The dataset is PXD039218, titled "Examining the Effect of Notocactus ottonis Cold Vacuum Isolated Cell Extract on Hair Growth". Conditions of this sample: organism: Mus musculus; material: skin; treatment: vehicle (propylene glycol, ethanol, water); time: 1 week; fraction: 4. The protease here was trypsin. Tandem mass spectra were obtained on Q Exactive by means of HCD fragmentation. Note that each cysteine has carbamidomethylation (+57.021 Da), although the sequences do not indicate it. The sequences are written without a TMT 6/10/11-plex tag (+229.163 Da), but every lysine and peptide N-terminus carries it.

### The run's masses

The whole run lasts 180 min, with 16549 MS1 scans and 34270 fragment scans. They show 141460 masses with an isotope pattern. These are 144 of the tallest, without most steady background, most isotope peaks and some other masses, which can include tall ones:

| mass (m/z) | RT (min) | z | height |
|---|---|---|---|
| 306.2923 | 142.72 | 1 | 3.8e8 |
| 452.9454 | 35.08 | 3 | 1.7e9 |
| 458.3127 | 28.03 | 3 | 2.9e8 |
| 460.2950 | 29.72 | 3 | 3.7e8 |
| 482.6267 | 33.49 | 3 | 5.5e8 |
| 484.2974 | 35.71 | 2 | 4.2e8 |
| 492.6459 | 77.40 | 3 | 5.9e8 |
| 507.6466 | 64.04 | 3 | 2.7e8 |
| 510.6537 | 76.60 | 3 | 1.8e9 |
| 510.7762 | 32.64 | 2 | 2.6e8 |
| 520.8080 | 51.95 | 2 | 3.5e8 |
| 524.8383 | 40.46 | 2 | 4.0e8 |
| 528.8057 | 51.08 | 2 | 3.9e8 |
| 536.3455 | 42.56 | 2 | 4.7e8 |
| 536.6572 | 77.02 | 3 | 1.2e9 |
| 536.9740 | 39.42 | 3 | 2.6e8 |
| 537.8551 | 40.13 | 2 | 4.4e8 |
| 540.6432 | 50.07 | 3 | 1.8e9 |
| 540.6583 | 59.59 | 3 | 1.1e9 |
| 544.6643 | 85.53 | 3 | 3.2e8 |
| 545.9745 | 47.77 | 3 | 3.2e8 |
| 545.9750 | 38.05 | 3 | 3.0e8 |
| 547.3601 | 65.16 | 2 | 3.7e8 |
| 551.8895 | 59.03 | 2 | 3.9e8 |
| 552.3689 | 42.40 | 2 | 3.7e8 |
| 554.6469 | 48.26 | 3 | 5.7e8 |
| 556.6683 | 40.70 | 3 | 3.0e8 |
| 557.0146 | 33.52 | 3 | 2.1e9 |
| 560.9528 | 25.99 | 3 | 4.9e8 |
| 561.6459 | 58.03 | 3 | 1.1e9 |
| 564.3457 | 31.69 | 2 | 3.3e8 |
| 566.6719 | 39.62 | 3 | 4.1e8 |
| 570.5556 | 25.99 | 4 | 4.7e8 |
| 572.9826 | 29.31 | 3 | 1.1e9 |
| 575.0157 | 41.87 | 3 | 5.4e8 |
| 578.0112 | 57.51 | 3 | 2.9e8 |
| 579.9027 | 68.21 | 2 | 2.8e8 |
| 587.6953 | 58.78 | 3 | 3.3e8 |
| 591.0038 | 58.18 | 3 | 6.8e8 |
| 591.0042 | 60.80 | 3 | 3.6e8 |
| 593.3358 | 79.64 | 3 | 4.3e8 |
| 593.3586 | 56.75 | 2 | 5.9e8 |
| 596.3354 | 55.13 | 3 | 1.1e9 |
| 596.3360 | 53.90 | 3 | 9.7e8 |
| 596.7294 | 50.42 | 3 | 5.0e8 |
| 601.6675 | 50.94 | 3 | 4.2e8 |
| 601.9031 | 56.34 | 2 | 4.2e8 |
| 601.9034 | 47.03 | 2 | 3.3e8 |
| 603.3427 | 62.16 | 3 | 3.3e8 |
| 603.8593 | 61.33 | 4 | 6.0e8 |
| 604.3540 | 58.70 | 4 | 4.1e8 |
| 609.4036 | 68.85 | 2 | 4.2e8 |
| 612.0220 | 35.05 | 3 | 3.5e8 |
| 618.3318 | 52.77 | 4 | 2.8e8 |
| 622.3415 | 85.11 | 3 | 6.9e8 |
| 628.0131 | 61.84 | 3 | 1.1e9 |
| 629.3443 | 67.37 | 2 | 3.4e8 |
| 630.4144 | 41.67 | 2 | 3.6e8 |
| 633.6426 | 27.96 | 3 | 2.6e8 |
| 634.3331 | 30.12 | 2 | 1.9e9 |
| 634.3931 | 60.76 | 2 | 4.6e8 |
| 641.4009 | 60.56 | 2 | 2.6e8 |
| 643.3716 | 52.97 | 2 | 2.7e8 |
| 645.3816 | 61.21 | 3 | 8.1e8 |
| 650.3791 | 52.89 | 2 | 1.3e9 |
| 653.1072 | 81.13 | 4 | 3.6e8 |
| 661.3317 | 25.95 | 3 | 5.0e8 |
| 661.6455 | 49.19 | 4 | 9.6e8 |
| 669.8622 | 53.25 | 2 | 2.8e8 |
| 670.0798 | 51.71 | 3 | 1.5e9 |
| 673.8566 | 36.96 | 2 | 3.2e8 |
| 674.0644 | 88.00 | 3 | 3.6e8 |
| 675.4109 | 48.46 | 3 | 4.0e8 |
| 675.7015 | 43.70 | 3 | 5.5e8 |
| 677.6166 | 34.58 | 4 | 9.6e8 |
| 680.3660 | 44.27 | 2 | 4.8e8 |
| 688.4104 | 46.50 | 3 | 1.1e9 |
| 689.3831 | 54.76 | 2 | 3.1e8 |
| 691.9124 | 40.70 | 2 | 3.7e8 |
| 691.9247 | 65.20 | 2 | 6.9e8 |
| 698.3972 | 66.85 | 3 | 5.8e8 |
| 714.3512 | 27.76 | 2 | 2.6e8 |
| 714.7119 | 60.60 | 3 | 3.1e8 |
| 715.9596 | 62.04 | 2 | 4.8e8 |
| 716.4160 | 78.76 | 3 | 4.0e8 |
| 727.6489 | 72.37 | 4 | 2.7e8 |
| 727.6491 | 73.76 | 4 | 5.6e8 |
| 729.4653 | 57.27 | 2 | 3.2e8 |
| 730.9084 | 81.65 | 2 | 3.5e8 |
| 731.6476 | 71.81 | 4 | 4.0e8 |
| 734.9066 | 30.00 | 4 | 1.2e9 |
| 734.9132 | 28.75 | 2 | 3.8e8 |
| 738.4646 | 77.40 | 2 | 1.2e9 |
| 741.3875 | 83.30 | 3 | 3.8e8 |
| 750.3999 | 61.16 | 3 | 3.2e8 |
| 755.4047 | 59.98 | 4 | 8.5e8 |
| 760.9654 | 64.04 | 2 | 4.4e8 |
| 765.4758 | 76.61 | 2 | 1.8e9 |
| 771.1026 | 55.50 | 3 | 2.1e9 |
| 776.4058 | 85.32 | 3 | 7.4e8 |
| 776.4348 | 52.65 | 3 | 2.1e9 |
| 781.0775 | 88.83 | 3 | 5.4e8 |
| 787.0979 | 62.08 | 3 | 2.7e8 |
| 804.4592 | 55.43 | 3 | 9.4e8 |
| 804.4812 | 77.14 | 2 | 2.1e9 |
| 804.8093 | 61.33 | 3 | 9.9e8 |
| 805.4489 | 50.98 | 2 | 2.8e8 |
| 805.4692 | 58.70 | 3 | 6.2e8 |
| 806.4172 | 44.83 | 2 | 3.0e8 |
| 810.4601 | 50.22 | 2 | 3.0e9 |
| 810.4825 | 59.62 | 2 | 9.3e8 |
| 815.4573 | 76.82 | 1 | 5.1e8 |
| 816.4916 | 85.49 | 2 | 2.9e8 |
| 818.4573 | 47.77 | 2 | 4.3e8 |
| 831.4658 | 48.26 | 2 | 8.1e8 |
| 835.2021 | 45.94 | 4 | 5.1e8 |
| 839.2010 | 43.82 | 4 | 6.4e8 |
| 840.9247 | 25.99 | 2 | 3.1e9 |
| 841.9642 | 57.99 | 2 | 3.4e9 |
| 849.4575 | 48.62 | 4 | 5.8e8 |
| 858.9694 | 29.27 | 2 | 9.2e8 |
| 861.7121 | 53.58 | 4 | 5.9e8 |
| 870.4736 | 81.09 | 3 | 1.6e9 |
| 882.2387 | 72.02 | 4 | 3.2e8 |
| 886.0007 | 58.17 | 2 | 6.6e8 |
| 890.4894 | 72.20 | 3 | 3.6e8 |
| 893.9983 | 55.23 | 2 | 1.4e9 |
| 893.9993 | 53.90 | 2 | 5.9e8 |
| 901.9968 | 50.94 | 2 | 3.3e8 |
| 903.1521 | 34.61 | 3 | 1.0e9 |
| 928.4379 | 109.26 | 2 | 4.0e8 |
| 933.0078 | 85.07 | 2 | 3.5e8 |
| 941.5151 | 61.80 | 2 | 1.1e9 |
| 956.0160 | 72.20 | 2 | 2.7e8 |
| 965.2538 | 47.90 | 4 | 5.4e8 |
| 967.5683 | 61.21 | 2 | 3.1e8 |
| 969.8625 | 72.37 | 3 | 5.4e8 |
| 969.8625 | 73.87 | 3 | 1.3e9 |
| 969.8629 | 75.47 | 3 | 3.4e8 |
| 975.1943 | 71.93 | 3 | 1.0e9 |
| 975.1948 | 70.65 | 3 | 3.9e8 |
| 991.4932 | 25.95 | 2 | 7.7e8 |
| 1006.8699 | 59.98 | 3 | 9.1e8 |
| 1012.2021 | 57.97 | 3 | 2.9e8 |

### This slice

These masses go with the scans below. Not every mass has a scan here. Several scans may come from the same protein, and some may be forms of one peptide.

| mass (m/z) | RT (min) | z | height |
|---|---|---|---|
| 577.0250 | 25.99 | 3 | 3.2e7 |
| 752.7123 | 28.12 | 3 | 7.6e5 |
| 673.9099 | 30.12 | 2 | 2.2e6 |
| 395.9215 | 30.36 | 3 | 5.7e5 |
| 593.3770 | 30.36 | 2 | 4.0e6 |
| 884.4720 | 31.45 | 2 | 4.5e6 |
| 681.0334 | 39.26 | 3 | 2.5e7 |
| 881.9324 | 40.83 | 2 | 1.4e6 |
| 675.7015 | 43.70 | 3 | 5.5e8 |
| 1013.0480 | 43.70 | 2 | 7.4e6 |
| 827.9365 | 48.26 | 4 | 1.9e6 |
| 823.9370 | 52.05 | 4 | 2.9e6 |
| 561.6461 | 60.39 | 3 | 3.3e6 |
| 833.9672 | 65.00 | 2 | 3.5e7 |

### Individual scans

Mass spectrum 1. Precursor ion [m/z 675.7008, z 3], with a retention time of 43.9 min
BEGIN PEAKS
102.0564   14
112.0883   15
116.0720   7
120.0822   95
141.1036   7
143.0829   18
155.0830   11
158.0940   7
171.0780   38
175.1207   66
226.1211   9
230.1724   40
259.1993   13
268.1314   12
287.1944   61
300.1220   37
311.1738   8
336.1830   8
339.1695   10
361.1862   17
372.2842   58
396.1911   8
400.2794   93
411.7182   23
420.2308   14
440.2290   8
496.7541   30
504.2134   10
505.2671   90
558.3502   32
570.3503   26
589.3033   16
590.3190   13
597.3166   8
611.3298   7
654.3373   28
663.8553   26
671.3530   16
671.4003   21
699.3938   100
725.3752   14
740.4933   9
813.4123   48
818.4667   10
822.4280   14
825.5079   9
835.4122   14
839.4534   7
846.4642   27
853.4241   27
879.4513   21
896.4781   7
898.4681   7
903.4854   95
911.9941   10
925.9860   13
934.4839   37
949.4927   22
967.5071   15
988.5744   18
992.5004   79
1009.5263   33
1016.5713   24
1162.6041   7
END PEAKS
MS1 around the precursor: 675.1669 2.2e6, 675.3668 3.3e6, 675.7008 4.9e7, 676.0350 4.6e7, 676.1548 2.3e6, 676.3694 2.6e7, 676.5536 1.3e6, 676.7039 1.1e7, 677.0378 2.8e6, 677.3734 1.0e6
Sequences that fit:
1. GLP[Oxidation]GEFGLP[Oxidation]GPAGPRGER - 75%
2. anything else - 25%
From: Collagen alpha-2(I) chain (Col1a2, Q01149, Mus musculus), if the peptide is right
Assigned peaks: y1 175.1207; y3 361.1862; y6(2+) 336.1830; y8 839.4534; y8(2+) 420.2308; y9 896.4781; y10 1009.5263; y10(2+) 505.2671; y12(2+) 590.3190; y13(2+) 663.8553; y16(2+) 813.4123; b1 287.1944; b2 400.2794; b4 570.3503; b5 699.3938; b6 846.4642; b7 903.4854; b8 1016.5713; b17(2+) 925.9860; y1-NH3 158.0940; y5-NH3 597.3166; y6-NH3 654.3373; y7-NH3 725.3752; y8-NH3 822.4280; y8-NH3(2+) 411.7182; y9-NH3 879.4513; y9-NH3(2+) 440.2290; y10-NH3 992.5004; y10-NH3(2+) 496.7541; y12-NH3 1162.6041; a1 259.1993; a2 372.2842; a5 671.4003; a6 818.4667; a8 988.5744; internal P[Oxidation]G-CO 143.0829; internal GP 155.0830; internal P[Oxidation]G 171.0780; internal GPA 226.1211; internal P[Oxidation]GP 268.1314; internal P[Oxidation]GE 300.1220; internal P[Oxidation]GPA 339.1695; internal P[Oxidation]GPAG 396.1911; internal P[Oxidation]GEFG 504.2134; imm(E) 102.0564; imm(R-NH3) 112.0883; imm(F) 120.0822; intact tag 230.1724

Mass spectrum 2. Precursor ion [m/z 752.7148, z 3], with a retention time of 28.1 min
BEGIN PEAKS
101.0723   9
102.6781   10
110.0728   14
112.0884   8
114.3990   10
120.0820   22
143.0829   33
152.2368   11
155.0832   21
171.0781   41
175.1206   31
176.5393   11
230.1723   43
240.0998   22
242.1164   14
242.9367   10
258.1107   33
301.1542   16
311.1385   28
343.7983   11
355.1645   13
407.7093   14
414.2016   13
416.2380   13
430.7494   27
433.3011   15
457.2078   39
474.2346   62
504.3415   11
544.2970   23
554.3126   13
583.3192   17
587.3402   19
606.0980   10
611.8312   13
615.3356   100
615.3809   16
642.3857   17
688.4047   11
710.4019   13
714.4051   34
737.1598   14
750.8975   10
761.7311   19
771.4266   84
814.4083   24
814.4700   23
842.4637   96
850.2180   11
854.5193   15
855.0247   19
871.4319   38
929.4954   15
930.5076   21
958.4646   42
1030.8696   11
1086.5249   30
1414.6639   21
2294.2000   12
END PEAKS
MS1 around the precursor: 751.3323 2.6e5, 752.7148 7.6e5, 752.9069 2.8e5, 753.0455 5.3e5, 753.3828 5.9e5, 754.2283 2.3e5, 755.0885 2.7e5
Sequences that fit:
1. GEAGAVGAP[Oxidation]GSAGASGP[Oxidation]GGLP[Oxidation]GER - 70%
2. anything else - 30%
From: Collagen alpha-2(I) chain (Col1a2, Q01149, Mus musculus), if the peptide is right
Assigned peaks: y1 175.1206; y4 474.2346; y8 814.4083; y8(2+) 407.7093; y9 871.4319; y10 958.4646; y12 1086.5249; y16 1414.6639; b2 416.2380; b4 544.2970; b5 615.3356; b6 714.4051; b7 771.4266; b8 842.4637; y4-NH3 457.2078; a5 587.3402; a8 814.4700; internal P[Oxidation]G-CO 143.0829; internal P[Oxidation]G 171.0781; internal EAG-H2O 240.0998; internal GAP[Oxidation] 242.1164; internal EAG 258.1107; imm(R-NH3) 112.0884; intact tag 230.1723

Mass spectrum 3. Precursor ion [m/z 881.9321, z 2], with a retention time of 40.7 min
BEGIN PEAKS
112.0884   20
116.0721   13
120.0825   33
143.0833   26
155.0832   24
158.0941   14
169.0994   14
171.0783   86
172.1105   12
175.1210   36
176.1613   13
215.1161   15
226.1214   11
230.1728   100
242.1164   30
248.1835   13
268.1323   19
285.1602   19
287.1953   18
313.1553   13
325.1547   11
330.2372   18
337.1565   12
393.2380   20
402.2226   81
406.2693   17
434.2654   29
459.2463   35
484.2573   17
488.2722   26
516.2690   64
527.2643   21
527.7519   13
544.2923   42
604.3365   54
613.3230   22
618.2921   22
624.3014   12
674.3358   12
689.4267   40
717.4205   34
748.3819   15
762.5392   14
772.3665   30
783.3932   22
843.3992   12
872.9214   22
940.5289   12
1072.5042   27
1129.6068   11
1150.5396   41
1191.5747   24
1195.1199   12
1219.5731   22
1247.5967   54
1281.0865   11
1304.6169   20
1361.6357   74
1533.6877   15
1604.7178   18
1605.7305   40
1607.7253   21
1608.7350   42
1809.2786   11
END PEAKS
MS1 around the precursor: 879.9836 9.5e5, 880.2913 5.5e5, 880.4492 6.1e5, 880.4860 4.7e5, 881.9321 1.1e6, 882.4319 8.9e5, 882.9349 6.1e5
Sequences that fit:
1. GDGGPP[Oxidation]GMTGFP[Oxidation]GAAGR - 70%
2. anything else - 30%
From: Collagen alpha-2(I) chain (Col1a2, Q01149, Mus musculus), if the peptide is right
Assigned peaks: y1 175.1210; y6 544.2923; y8 748.3819; y12 1150.5396; y13 1247.5967; y13(2+) 624.3014; y14 1304.6169; y15 1361.6357; b1 287.1953; b2 402.2226; b3 459.2463; b4 516.2690; b5 613.3230; b7 783.3932; b10 1072.5042; b11 1219.5731; y1-NH3 158.0941; y2-NH3 215.1161; y6-NH3 527.2643; y7-NH3 674.3358; a4 488.2722; a11 1191.5747; prec-H2O(2+) 872.9214; internal AA 143.0833; internal GP 155.0832; internal P[Oxidation]G 171.0783; internal P[Oxidation]GA 242.1164; internal GPP[Oxidation] 268.1323; internal P[Oxidation]GAA 313.1553; internal GGPP[Oxidation] 325.1547; imm(R-NH3) 112.0884; imm(F) 120.0825; intact tag 230.1728

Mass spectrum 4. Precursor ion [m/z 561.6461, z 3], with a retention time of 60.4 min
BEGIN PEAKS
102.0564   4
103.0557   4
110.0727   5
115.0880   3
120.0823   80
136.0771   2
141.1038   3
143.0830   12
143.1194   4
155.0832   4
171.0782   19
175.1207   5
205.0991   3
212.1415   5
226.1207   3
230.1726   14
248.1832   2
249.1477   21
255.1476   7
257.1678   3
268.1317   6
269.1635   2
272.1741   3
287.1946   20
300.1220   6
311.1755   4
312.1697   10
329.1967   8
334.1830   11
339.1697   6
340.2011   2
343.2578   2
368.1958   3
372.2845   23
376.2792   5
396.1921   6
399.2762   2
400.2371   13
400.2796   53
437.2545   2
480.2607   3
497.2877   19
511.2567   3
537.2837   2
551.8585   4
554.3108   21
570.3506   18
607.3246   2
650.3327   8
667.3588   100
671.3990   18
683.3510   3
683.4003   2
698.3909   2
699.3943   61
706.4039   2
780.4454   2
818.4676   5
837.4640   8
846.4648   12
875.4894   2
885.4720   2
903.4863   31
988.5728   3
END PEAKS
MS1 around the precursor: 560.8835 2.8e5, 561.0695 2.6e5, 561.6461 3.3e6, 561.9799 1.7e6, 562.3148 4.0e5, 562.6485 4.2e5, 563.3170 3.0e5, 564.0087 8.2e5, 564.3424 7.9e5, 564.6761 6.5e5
Sequences that fit:
1. GLP[Oxidation]GEFGLP[Oxidation]GPAGPR - 75%
2. anything else - 25%
From: Collagen alpha-2(I) chain (Col1a2, Q01149, Mus musculus), if the peptide is right
Assigned peaks: y1 175.1207; y2 272.1741; y3 329.1967; y4 400.2371; y5 497.2877; y5(2+) 249.1477; y6 554.3108; y7 667.3588; y7(2+) 334.1830; y8 780.4454; y9 837.4640; b1 287.1946; b2 400.2796; b4 570.3506; b5 699.3943; b6 846.4648; b7 903.4863; y2-NH3 255.1476; y3-NH3 312.1697; y5-NH3 480.2607; y6-NH3 537.2837; y7-NH3 650.3327; b7-H2O 885.4720; a2 372.2845; a5 671.3990; a6 818.4676; a7 875.4894; internal P[Oxidation]G-CO 143.0830; internal GP 155.0832; internal P[Oxidation]G 171.0782; internal FG 205.0991; internal GPA 226.1207; internal P[Oxidation]GP 268.1317; internal P[Oxidation]GE 300.1220; internal P[Oxidation]GPA 339.1697; internal P[Oxidation]GPAG 396.1921; imm(E) 102.0564; imm(F) 120.0823; intact tag 230.1726

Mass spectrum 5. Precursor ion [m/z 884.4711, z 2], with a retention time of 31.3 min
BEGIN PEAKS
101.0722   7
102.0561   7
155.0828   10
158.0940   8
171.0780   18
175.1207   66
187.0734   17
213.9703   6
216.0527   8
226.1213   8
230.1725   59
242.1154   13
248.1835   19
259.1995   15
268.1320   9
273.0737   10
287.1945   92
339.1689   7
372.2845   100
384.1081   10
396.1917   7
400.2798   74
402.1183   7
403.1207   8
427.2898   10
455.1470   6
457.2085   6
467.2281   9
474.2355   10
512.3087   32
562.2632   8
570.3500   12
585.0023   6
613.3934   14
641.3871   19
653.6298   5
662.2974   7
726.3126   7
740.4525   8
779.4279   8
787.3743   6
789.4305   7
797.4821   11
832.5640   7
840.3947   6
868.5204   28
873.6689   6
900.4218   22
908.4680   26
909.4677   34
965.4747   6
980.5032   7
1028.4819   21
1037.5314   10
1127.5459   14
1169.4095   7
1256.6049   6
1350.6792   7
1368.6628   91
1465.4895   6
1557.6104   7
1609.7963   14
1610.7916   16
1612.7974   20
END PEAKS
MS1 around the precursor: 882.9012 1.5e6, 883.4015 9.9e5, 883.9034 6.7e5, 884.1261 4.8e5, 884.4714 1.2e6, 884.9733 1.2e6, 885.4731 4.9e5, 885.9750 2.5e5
Sequences that fit:
1. GIP[Oxidation]GAVGAP[Oxidation]GPAGASGDR - 70%
2. anything else - 30%
From: Collagen alpha-2(I) chain (Col1a2, Q01149, Mus musculus), if the peptide is right
Assigned peaks: y1 175.1207; y6 562.2632; y9 787.3743; y10 900.4218; y12 1028.4819; y13 1127.5459; y16 1368.6628; b1 287.1945; b2 400.2798; b4 570.3500; b5 641.3871; b6 740.4525; b7 797.4821; b8 868.5204; y1-NH3 158.0940; a1 259.1995; a2 372.2845; a5 613.3934; internal GP 155.0828; internal P[Oxidation]G 171.0780; internal GPA 226.1213; internal P[Oxidation]GA 242.1154; internal P[Oxidation]GP 268.1320; internal AP[Oxidation]GP 339.1689; internal P[Oxidation]GPAG 396.1917; internal P[Oxidation]GPAGA 467.2281; intact tag 230.1725

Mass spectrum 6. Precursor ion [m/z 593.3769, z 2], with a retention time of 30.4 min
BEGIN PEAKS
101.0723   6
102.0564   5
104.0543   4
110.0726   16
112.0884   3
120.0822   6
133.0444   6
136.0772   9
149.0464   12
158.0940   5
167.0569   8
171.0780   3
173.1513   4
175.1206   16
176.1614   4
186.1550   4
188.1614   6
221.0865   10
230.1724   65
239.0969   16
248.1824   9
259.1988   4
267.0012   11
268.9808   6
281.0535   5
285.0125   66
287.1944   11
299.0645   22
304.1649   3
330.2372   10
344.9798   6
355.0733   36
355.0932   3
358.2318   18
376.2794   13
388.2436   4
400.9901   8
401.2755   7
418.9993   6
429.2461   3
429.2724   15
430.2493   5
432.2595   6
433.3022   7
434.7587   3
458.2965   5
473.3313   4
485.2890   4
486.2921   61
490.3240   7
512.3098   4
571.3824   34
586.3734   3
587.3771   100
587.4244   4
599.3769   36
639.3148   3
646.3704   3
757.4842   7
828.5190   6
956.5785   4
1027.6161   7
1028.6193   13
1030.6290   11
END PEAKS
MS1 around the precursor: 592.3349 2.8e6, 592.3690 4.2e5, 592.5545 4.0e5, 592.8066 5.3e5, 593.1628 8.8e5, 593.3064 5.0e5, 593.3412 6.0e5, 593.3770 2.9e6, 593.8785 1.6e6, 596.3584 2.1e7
Sequences that fit:
1. GAAGIPGGK - 99%
From: Collagen alpha-2(I) chain (Col1a2, Q01149, Mus musculus)
Assigned peaks: y1 376.2794; y2 433.3022; y3 490.3240; y4 587.3771; y6 757.4842; y7 828.5190; b1 287.1944; b2 358.2318; b3 429.2724; b4 486.2921; b5 599.3769; a1 259.1988; a2 330.2372; a3 401.2755; a4 458.2965; a5 571.3824; intact tag 230.1724

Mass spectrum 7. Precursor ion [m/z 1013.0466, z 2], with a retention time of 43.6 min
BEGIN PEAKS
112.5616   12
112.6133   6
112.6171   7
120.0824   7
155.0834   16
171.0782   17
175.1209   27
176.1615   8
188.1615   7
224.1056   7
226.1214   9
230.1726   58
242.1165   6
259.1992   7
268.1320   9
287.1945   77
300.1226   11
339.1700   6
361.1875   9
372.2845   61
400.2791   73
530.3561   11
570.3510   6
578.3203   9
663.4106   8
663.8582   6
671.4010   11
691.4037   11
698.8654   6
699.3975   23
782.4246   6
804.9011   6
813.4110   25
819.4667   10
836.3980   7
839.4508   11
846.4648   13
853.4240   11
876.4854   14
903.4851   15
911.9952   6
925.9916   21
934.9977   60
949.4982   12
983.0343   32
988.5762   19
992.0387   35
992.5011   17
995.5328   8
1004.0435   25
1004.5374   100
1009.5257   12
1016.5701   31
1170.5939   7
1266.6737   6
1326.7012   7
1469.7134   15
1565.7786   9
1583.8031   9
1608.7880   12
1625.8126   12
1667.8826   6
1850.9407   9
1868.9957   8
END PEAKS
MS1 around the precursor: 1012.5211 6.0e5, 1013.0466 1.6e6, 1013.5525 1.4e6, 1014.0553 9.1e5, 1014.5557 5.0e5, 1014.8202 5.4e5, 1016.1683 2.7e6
Sequences that fit:
1. GLP[Oxidation]GEFGLP[Oxidation]GPAGPRGER - 70%
2. anything else - 30%
From: Collagen alpha-2(I) chain (Col1a2, Q01149, Mus musculus), if the peptide is right
Assigned peaks: y1 175.1209; y3 361.1875; y8 839.4508; y10 1009.5257; y13 1326.7012; y13(2+) 663.8582; y16 1625.8126; y16(2+) 813.4110; b1 287.1945; b2 400.2791; b4 570.3510; b5 699.3975; b6 846.4648; b7 903.4851; b8 1016.5701; b17(2+) 925.9916; y10-NH3 992.5011; y16-NH3 1608.7880; y16-NH3(2+) 804.9011; a1 259.1992; a2 372.2845; a5 671.4010; a8 988.5762; prec-H2O(2+) 1004.0435; prec-NH3(2+) 1004.5374; internal GP 155.0834; internal P[Oxidation]G 171.0782; internal GPA 226.1214; internal P[Oxidation]GP 268.1320; internal P[Oxidation]GE 300.1226; internal P[Oxidation]GPA 339.1700; imm(F) 120.0824; intact tag 230.1726

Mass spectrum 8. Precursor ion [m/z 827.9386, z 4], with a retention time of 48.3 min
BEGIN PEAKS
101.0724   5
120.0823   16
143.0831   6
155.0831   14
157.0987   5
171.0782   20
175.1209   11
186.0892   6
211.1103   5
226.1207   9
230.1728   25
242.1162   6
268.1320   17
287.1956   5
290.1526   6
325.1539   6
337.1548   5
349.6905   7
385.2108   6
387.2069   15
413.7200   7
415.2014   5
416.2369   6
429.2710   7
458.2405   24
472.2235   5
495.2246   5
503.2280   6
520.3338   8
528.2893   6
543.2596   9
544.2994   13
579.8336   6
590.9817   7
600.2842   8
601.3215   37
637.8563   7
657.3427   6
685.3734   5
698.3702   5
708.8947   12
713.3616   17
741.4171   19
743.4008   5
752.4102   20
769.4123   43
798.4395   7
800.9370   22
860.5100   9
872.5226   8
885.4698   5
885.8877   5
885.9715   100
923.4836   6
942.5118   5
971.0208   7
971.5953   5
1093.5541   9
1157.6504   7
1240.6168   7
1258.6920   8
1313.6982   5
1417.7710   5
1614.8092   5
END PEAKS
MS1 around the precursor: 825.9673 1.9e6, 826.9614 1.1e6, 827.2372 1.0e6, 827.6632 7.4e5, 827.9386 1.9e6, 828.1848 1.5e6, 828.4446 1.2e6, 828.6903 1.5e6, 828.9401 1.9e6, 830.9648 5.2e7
Sequences that fit:
1. GEQGPAGPP[Oxidation]GFQGLP[Oxidation]GPSGTTGEVGKPGER - 70%
2. anything else - 30%
From: Collagen alpha-2(I) chain (Col1a2, Q01149, Mus musculus), if the peptide is right
Assigned peaks: y1 175.1209; y4 458.2405; y6 872.5226; y7 971.5953; y9 1157.6504; y10 1258.6920; y12(2+) 708.8947; y13(2+) 752.4102; y14(2+) 800.9370; y16(2+) 885.9715; y16(3+) 590.9817; y17(2+) 942.5118; y18(2+) 971.0208; b1 287.1956; b2 416.2369; b3 544.2994; b4 601.3215; b5 698.3702; b6 769.4123; b8 923.4836; b10 1093.5541; b11 1240.6168; y13-H2O(2+) 743.4008; a6 741.4171; internal P[Oxidation]G-CO 143.0831; internal GP 155.0831; internal VG 157.0987; internal P[Oxidation]G 171.0782; internal QG 186.0892; internal PP[Oxidation] 211.1103; internal GPA 226.1207; internal GPS 242.1162; internal GPP[Oxidation] 268.1320; internal GPP[Oxidation]G 325.1539; internal PP[Oxidation]GF 415.2014; internal P[Oxidation]GFQG 503.2280; internal PP[Oxidation]GFQ 543.2596; internal PP[Oxidation]GFQG 600.2842; imm(Q) 101.0724; imm(F) 120.0823; intact tag 230.1728

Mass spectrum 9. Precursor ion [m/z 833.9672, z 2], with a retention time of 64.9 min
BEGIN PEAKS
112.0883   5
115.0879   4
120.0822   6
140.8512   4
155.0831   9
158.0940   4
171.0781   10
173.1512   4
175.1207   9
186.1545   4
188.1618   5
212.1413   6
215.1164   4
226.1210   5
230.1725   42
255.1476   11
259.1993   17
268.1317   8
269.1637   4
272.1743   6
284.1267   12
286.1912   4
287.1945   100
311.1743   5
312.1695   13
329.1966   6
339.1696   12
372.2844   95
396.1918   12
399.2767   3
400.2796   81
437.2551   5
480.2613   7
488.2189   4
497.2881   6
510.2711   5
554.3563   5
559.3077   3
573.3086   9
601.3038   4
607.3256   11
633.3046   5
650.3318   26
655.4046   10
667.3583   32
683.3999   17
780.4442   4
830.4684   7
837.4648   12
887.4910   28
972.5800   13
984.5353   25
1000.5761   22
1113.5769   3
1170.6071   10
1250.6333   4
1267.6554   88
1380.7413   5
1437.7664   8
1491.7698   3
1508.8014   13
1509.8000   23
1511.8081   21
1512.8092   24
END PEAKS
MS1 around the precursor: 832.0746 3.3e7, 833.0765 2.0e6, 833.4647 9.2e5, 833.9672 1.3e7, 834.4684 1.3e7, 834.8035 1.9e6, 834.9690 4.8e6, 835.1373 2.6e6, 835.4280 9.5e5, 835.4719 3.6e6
Sequences that fit:
1. GLPGEFGLP[Oxidation]GPAGPR - 75%
2. anything else - 25%
From: Collagen alpha-2(I) chain (Col1a2, Q01149, Mus musculus), if the peptide is right
Assigned peaks: y1 175.1207; y2 272.1743; y3 329.1966; y5 497.2881; y7 667.3583; y8 780.4442; y9 837.4648; y10 984.5353; y11 1113.5769; y12 1170.6071; y13 1267.6554; y14 1380.7413; b1 287.1945; b2 400.2796; b4 554.3563; b5 683.3999; b6 830.4684; b7 887.4910; b8 1000.5761; y1-NH3 158.0940; y2-NH3 255.1476; y3-NH3 312.1695; y5-NH3 480.2613; y7-NH3 650.3318; y13-NH3 1250.6333; a1 259.1993; a2 372.2844; a5 655.4046; a8 972.5800; internal PG 155.0831; internal P[Oxidation]G 171.0781; internal GPA 226.1210; internal P[Oxidation]GP 268.1317; internal PGE 284.1267; internal P[Oxidation]GPA 339.1696; internal P[Oxidation]GPAG 396.1918; internal PGEFG 488.2189; internal PGEFGL 601.3038; imm(R-NH3) 112.0883; imm(F) 120.0822; intact tag 230.1725

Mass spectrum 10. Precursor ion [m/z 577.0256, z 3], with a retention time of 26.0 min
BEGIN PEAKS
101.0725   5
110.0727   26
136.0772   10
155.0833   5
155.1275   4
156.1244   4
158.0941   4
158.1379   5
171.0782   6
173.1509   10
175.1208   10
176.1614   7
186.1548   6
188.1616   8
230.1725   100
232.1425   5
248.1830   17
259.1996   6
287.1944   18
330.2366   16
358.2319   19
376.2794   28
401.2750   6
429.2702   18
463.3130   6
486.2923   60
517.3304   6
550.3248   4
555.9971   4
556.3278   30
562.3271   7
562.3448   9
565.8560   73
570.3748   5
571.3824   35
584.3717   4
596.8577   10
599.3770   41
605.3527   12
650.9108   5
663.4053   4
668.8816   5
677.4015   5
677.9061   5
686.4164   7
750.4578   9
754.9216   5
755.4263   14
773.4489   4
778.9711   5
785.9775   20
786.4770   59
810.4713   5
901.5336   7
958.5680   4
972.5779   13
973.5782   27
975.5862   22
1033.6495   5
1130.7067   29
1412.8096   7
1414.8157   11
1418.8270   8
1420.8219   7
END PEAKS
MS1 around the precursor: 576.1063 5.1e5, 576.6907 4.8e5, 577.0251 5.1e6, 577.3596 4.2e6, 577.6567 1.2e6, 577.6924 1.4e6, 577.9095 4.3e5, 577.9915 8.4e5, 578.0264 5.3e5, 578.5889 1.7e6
Against scan 6, the neutral mass is about 543.32 Da heavier. Shared peaks include that scan's b1, b2, b3, b4, b5 and y1. Shifted by that mass: scan 6's y3 to 1033.6495 (y6 here), y4 to 1130.7067 (y7 here).
Sequences that fit:
1. GAAGIPGGKGEK - 90%
From: Collagen alpha-2(I) chain (Col1a2, Q01149, Mus musculus)
Assigned peaks: y1 376.2794; y3 562.3448; y6 1033.6495; y6(2+) 517.3304; y7 1130.7067; y7(2+) 565.8560; y9(2+) 650.9108; b1 287.1944; b2 358.2319; b3 429.2702; b4 486.2923; b5 599.3770; b8 810.4713; b9(2+) 584.3717; b11(2+) 677.4015; a1 259.1996; a2 330.2366; a3 401.2750; a5 571.3824; intact tag 230.1725; b11(2+) M+1 677.9061

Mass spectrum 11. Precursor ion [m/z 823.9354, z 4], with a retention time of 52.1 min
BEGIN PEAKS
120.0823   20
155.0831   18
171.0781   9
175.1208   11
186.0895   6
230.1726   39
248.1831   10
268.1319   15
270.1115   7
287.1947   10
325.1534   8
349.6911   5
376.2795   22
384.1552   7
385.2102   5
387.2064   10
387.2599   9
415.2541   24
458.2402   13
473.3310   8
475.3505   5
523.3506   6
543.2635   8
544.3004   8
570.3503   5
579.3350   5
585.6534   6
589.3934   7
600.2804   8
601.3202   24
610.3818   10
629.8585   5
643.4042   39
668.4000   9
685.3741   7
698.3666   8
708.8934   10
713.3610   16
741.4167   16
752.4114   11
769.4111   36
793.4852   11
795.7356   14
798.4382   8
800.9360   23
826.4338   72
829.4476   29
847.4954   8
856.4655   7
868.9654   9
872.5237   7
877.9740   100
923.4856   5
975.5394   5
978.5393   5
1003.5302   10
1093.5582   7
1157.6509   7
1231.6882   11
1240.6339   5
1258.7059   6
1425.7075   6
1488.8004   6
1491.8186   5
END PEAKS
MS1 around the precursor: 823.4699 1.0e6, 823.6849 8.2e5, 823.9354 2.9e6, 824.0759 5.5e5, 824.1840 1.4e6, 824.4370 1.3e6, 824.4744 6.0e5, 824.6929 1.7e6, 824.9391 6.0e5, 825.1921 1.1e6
Sequences that fit:
1. GEQGPAGPP[Oxidation]GFQGLPGPSGTTGEVGKPGER - 70%
2. anything else - 30%
From: Collagen alpha-2(I) chain (Col1a2, Q01149, Mus musculus), if the peptide is right
Assigned peaks: y1 175.1208; y4 458.2402; y6 872.5237; y9 1157.6509; y9(2+) 579.3350; y10 1258.7059; y10(2+) 629.8585; y12(2+) 708.8934; y13(2+) 752.4114; y14(2+) 800.9360; y15(2+) 829.4476; y16(2+) 877.9740; y16(3+) 585.6534; b1 287.1947; b3 544.3004; b4 601.3202; b6 769.4111; b7 826.4338; b8 923.4856; b10 1093.5582; b11 1240.6339; b13 1425.7075; y16-H2O(2+) 868.9654; a6 741.4167; a7 798.4382; internal GP 155.0831; internal P[Oxidation]G 171.0781; internal QG 186.0895; internal GPP[Oxidation] 268.1319; internal GPP[Oxidation]G 325.1534; internal PP[Oxidation]GFQ 543.2635; internal PP[Oxidation]GFQG 600.2804; internal EVGK 643.4042; imm(F) 120.0823; intact tag 230.1726

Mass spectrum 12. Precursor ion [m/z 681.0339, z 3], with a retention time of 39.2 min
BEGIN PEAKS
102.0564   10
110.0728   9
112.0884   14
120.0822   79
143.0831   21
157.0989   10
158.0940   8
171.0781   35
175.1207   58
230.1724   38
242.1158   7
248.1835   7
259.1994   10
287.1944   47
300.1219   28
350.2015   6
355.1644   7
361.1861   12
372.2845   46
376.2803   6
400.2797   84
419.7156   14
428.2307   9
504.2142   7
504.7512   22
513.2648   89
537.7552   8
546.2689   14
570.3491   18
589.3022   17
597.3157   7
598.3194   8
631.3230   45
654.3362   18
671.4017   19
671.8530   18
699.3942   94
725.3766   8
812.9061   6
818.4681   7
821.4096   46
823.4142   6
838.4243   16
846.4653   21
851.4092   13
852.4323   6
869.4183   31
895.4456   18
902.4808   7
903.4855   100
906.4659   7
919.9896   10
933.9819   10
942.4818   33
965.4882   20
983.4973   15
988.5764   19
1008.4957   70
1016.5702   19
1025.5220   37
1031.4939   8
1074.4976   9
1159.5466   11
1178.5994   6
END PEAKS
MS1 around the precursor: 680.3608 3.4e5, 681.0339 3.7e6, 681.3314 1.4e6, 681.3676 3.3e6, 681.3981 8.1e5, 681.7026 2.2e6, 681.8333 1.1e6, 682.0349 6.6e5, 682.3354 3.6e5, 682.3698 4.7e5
Sequences that fit:
1. GLP[Oxidation]GEFGLP[Oxidation]GP[Oxidation]AGPRGER - 75%
2. anything else - 25%
From: Collagen alpha-2(I) chain (Col1a2, Q01149, Mus musculus), if the peptide is right
Assigned peaks: y1 175.1207; y3 361.1861; y8(2+) 428.2307; y10 1025.5220; y10(2+) 513.2648; y12(2+) 598.3194; y13(2+) 671.8530; y16(2+) 821.4096; b1 287.1944; b2 400.2797; b4 570.3491; b5 699.3942; b6 846.4653; b7 903.4855; b8 1016.5702; b17(2+) 933.9819; y1-NH3 158.0940; y5-NH3 597.3157; y6-NH3 654.3362; y7-NH3 725.3766; y8-NH3 838.4243; y8-NH3(2+) 419.7156; y9-NH3 895.4456; y10-NH3 1008.4957; y10-NH3(2+) 504.7512; y12-NH3 1178.5994; a1 259.1994; a2 372.2845; a5 671.4017; a6 818.4681; a8 988.5764; internal P[Oxidation]G-CO 143.0831; internal P[Oxidation]G 171.0781; internal GP[Oxidation]A 242.1158; internal P[Oxidation]GE 300.1219; internal P[Oxidation]GP[Oxidation]A 355.1644; internal P[Oxidation]GEFG 504.2142; imm(E) 102.0564; imm(R-NH3) 112.0884; imm(F) 120.0822; intact tag 230.1724

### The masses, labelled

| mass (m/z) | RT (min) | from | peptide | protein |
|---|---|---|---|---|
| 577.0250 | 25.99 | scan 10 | GAAGIPGGKGEK | Col1a2 |
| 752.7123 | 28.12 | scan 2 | GEAGAVGAP[Oxidation]GSAGASGP[Oxidation]GGLP[Oxidation]GER (uncertain) | Col1a2, if the peptide is right |
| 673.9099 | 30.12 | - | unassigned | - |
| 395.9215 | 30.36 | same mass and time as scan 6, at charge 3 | GAAGIPGGK | Col1a2 |
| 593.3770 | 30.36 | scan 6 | GAAGIPGGK | Col1a2 |
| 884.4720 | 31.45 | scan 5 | GIP[Oxidation]GAVGAP[Oxidation]GPAGASGDR (uncertain) | Col1a2, if the peptide is right |
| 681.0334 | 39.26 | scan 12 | GLP[Oxidation]GEFGLP[Oxidation]GP[Oxidation]AGPRGER (uncertain) | Col1a2, if the peptide is right |
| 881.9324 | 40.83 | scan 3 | GDGGPP[Oxidation]GMTGFP[Oxidation]GAAGR (uncertain) | Col1a2, if the peptide is right |
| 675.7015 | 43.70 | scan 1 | GLP[Oxidation]GEFGLP[Oxidation]GPAGPRGER (uncertain) | Col1a2, if the peptide is right |
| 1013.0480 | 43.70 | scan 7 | GLP[Oxidation]GEFGLP[Oxidation]GPAGPRGER (uncertain) | Col1a2, if the peptide is right |
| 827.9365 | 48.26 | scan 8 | GEQGPAGPP[Oxidation]GFQGLP[Oxidation]GPSGTTGEVGKPGER (uncertain) | Col1a2, if the peptide is right |
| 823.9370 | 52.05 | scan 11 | GEQGPAGPP[Oxidation]GFQGLPGPSGTTGEVGKPGER (uncertain) | Col1a2, if the peptide is right |
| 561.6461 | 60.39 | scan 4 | GLP[Oxidation]GEFGLP[Oxidation]GPAGPR (uncertain) | Col1a2, if the peptide is right |
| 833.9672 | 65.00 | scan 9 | GLPGEFGLP[Oxidation]GPAGPR (uncertain) | Col1a2, if the peptide is right |

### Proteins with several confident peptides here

- Scans 6 and 10: 2 peptides of Collagen alpha-2(I) chain (Col1a2, Q01149, Mus musculus). These scans cover residues 652-663 of its 1372 residues. Scans 1, 2, 3, 4, 5, 7, 8, 9, 11 and 12 may belong here too.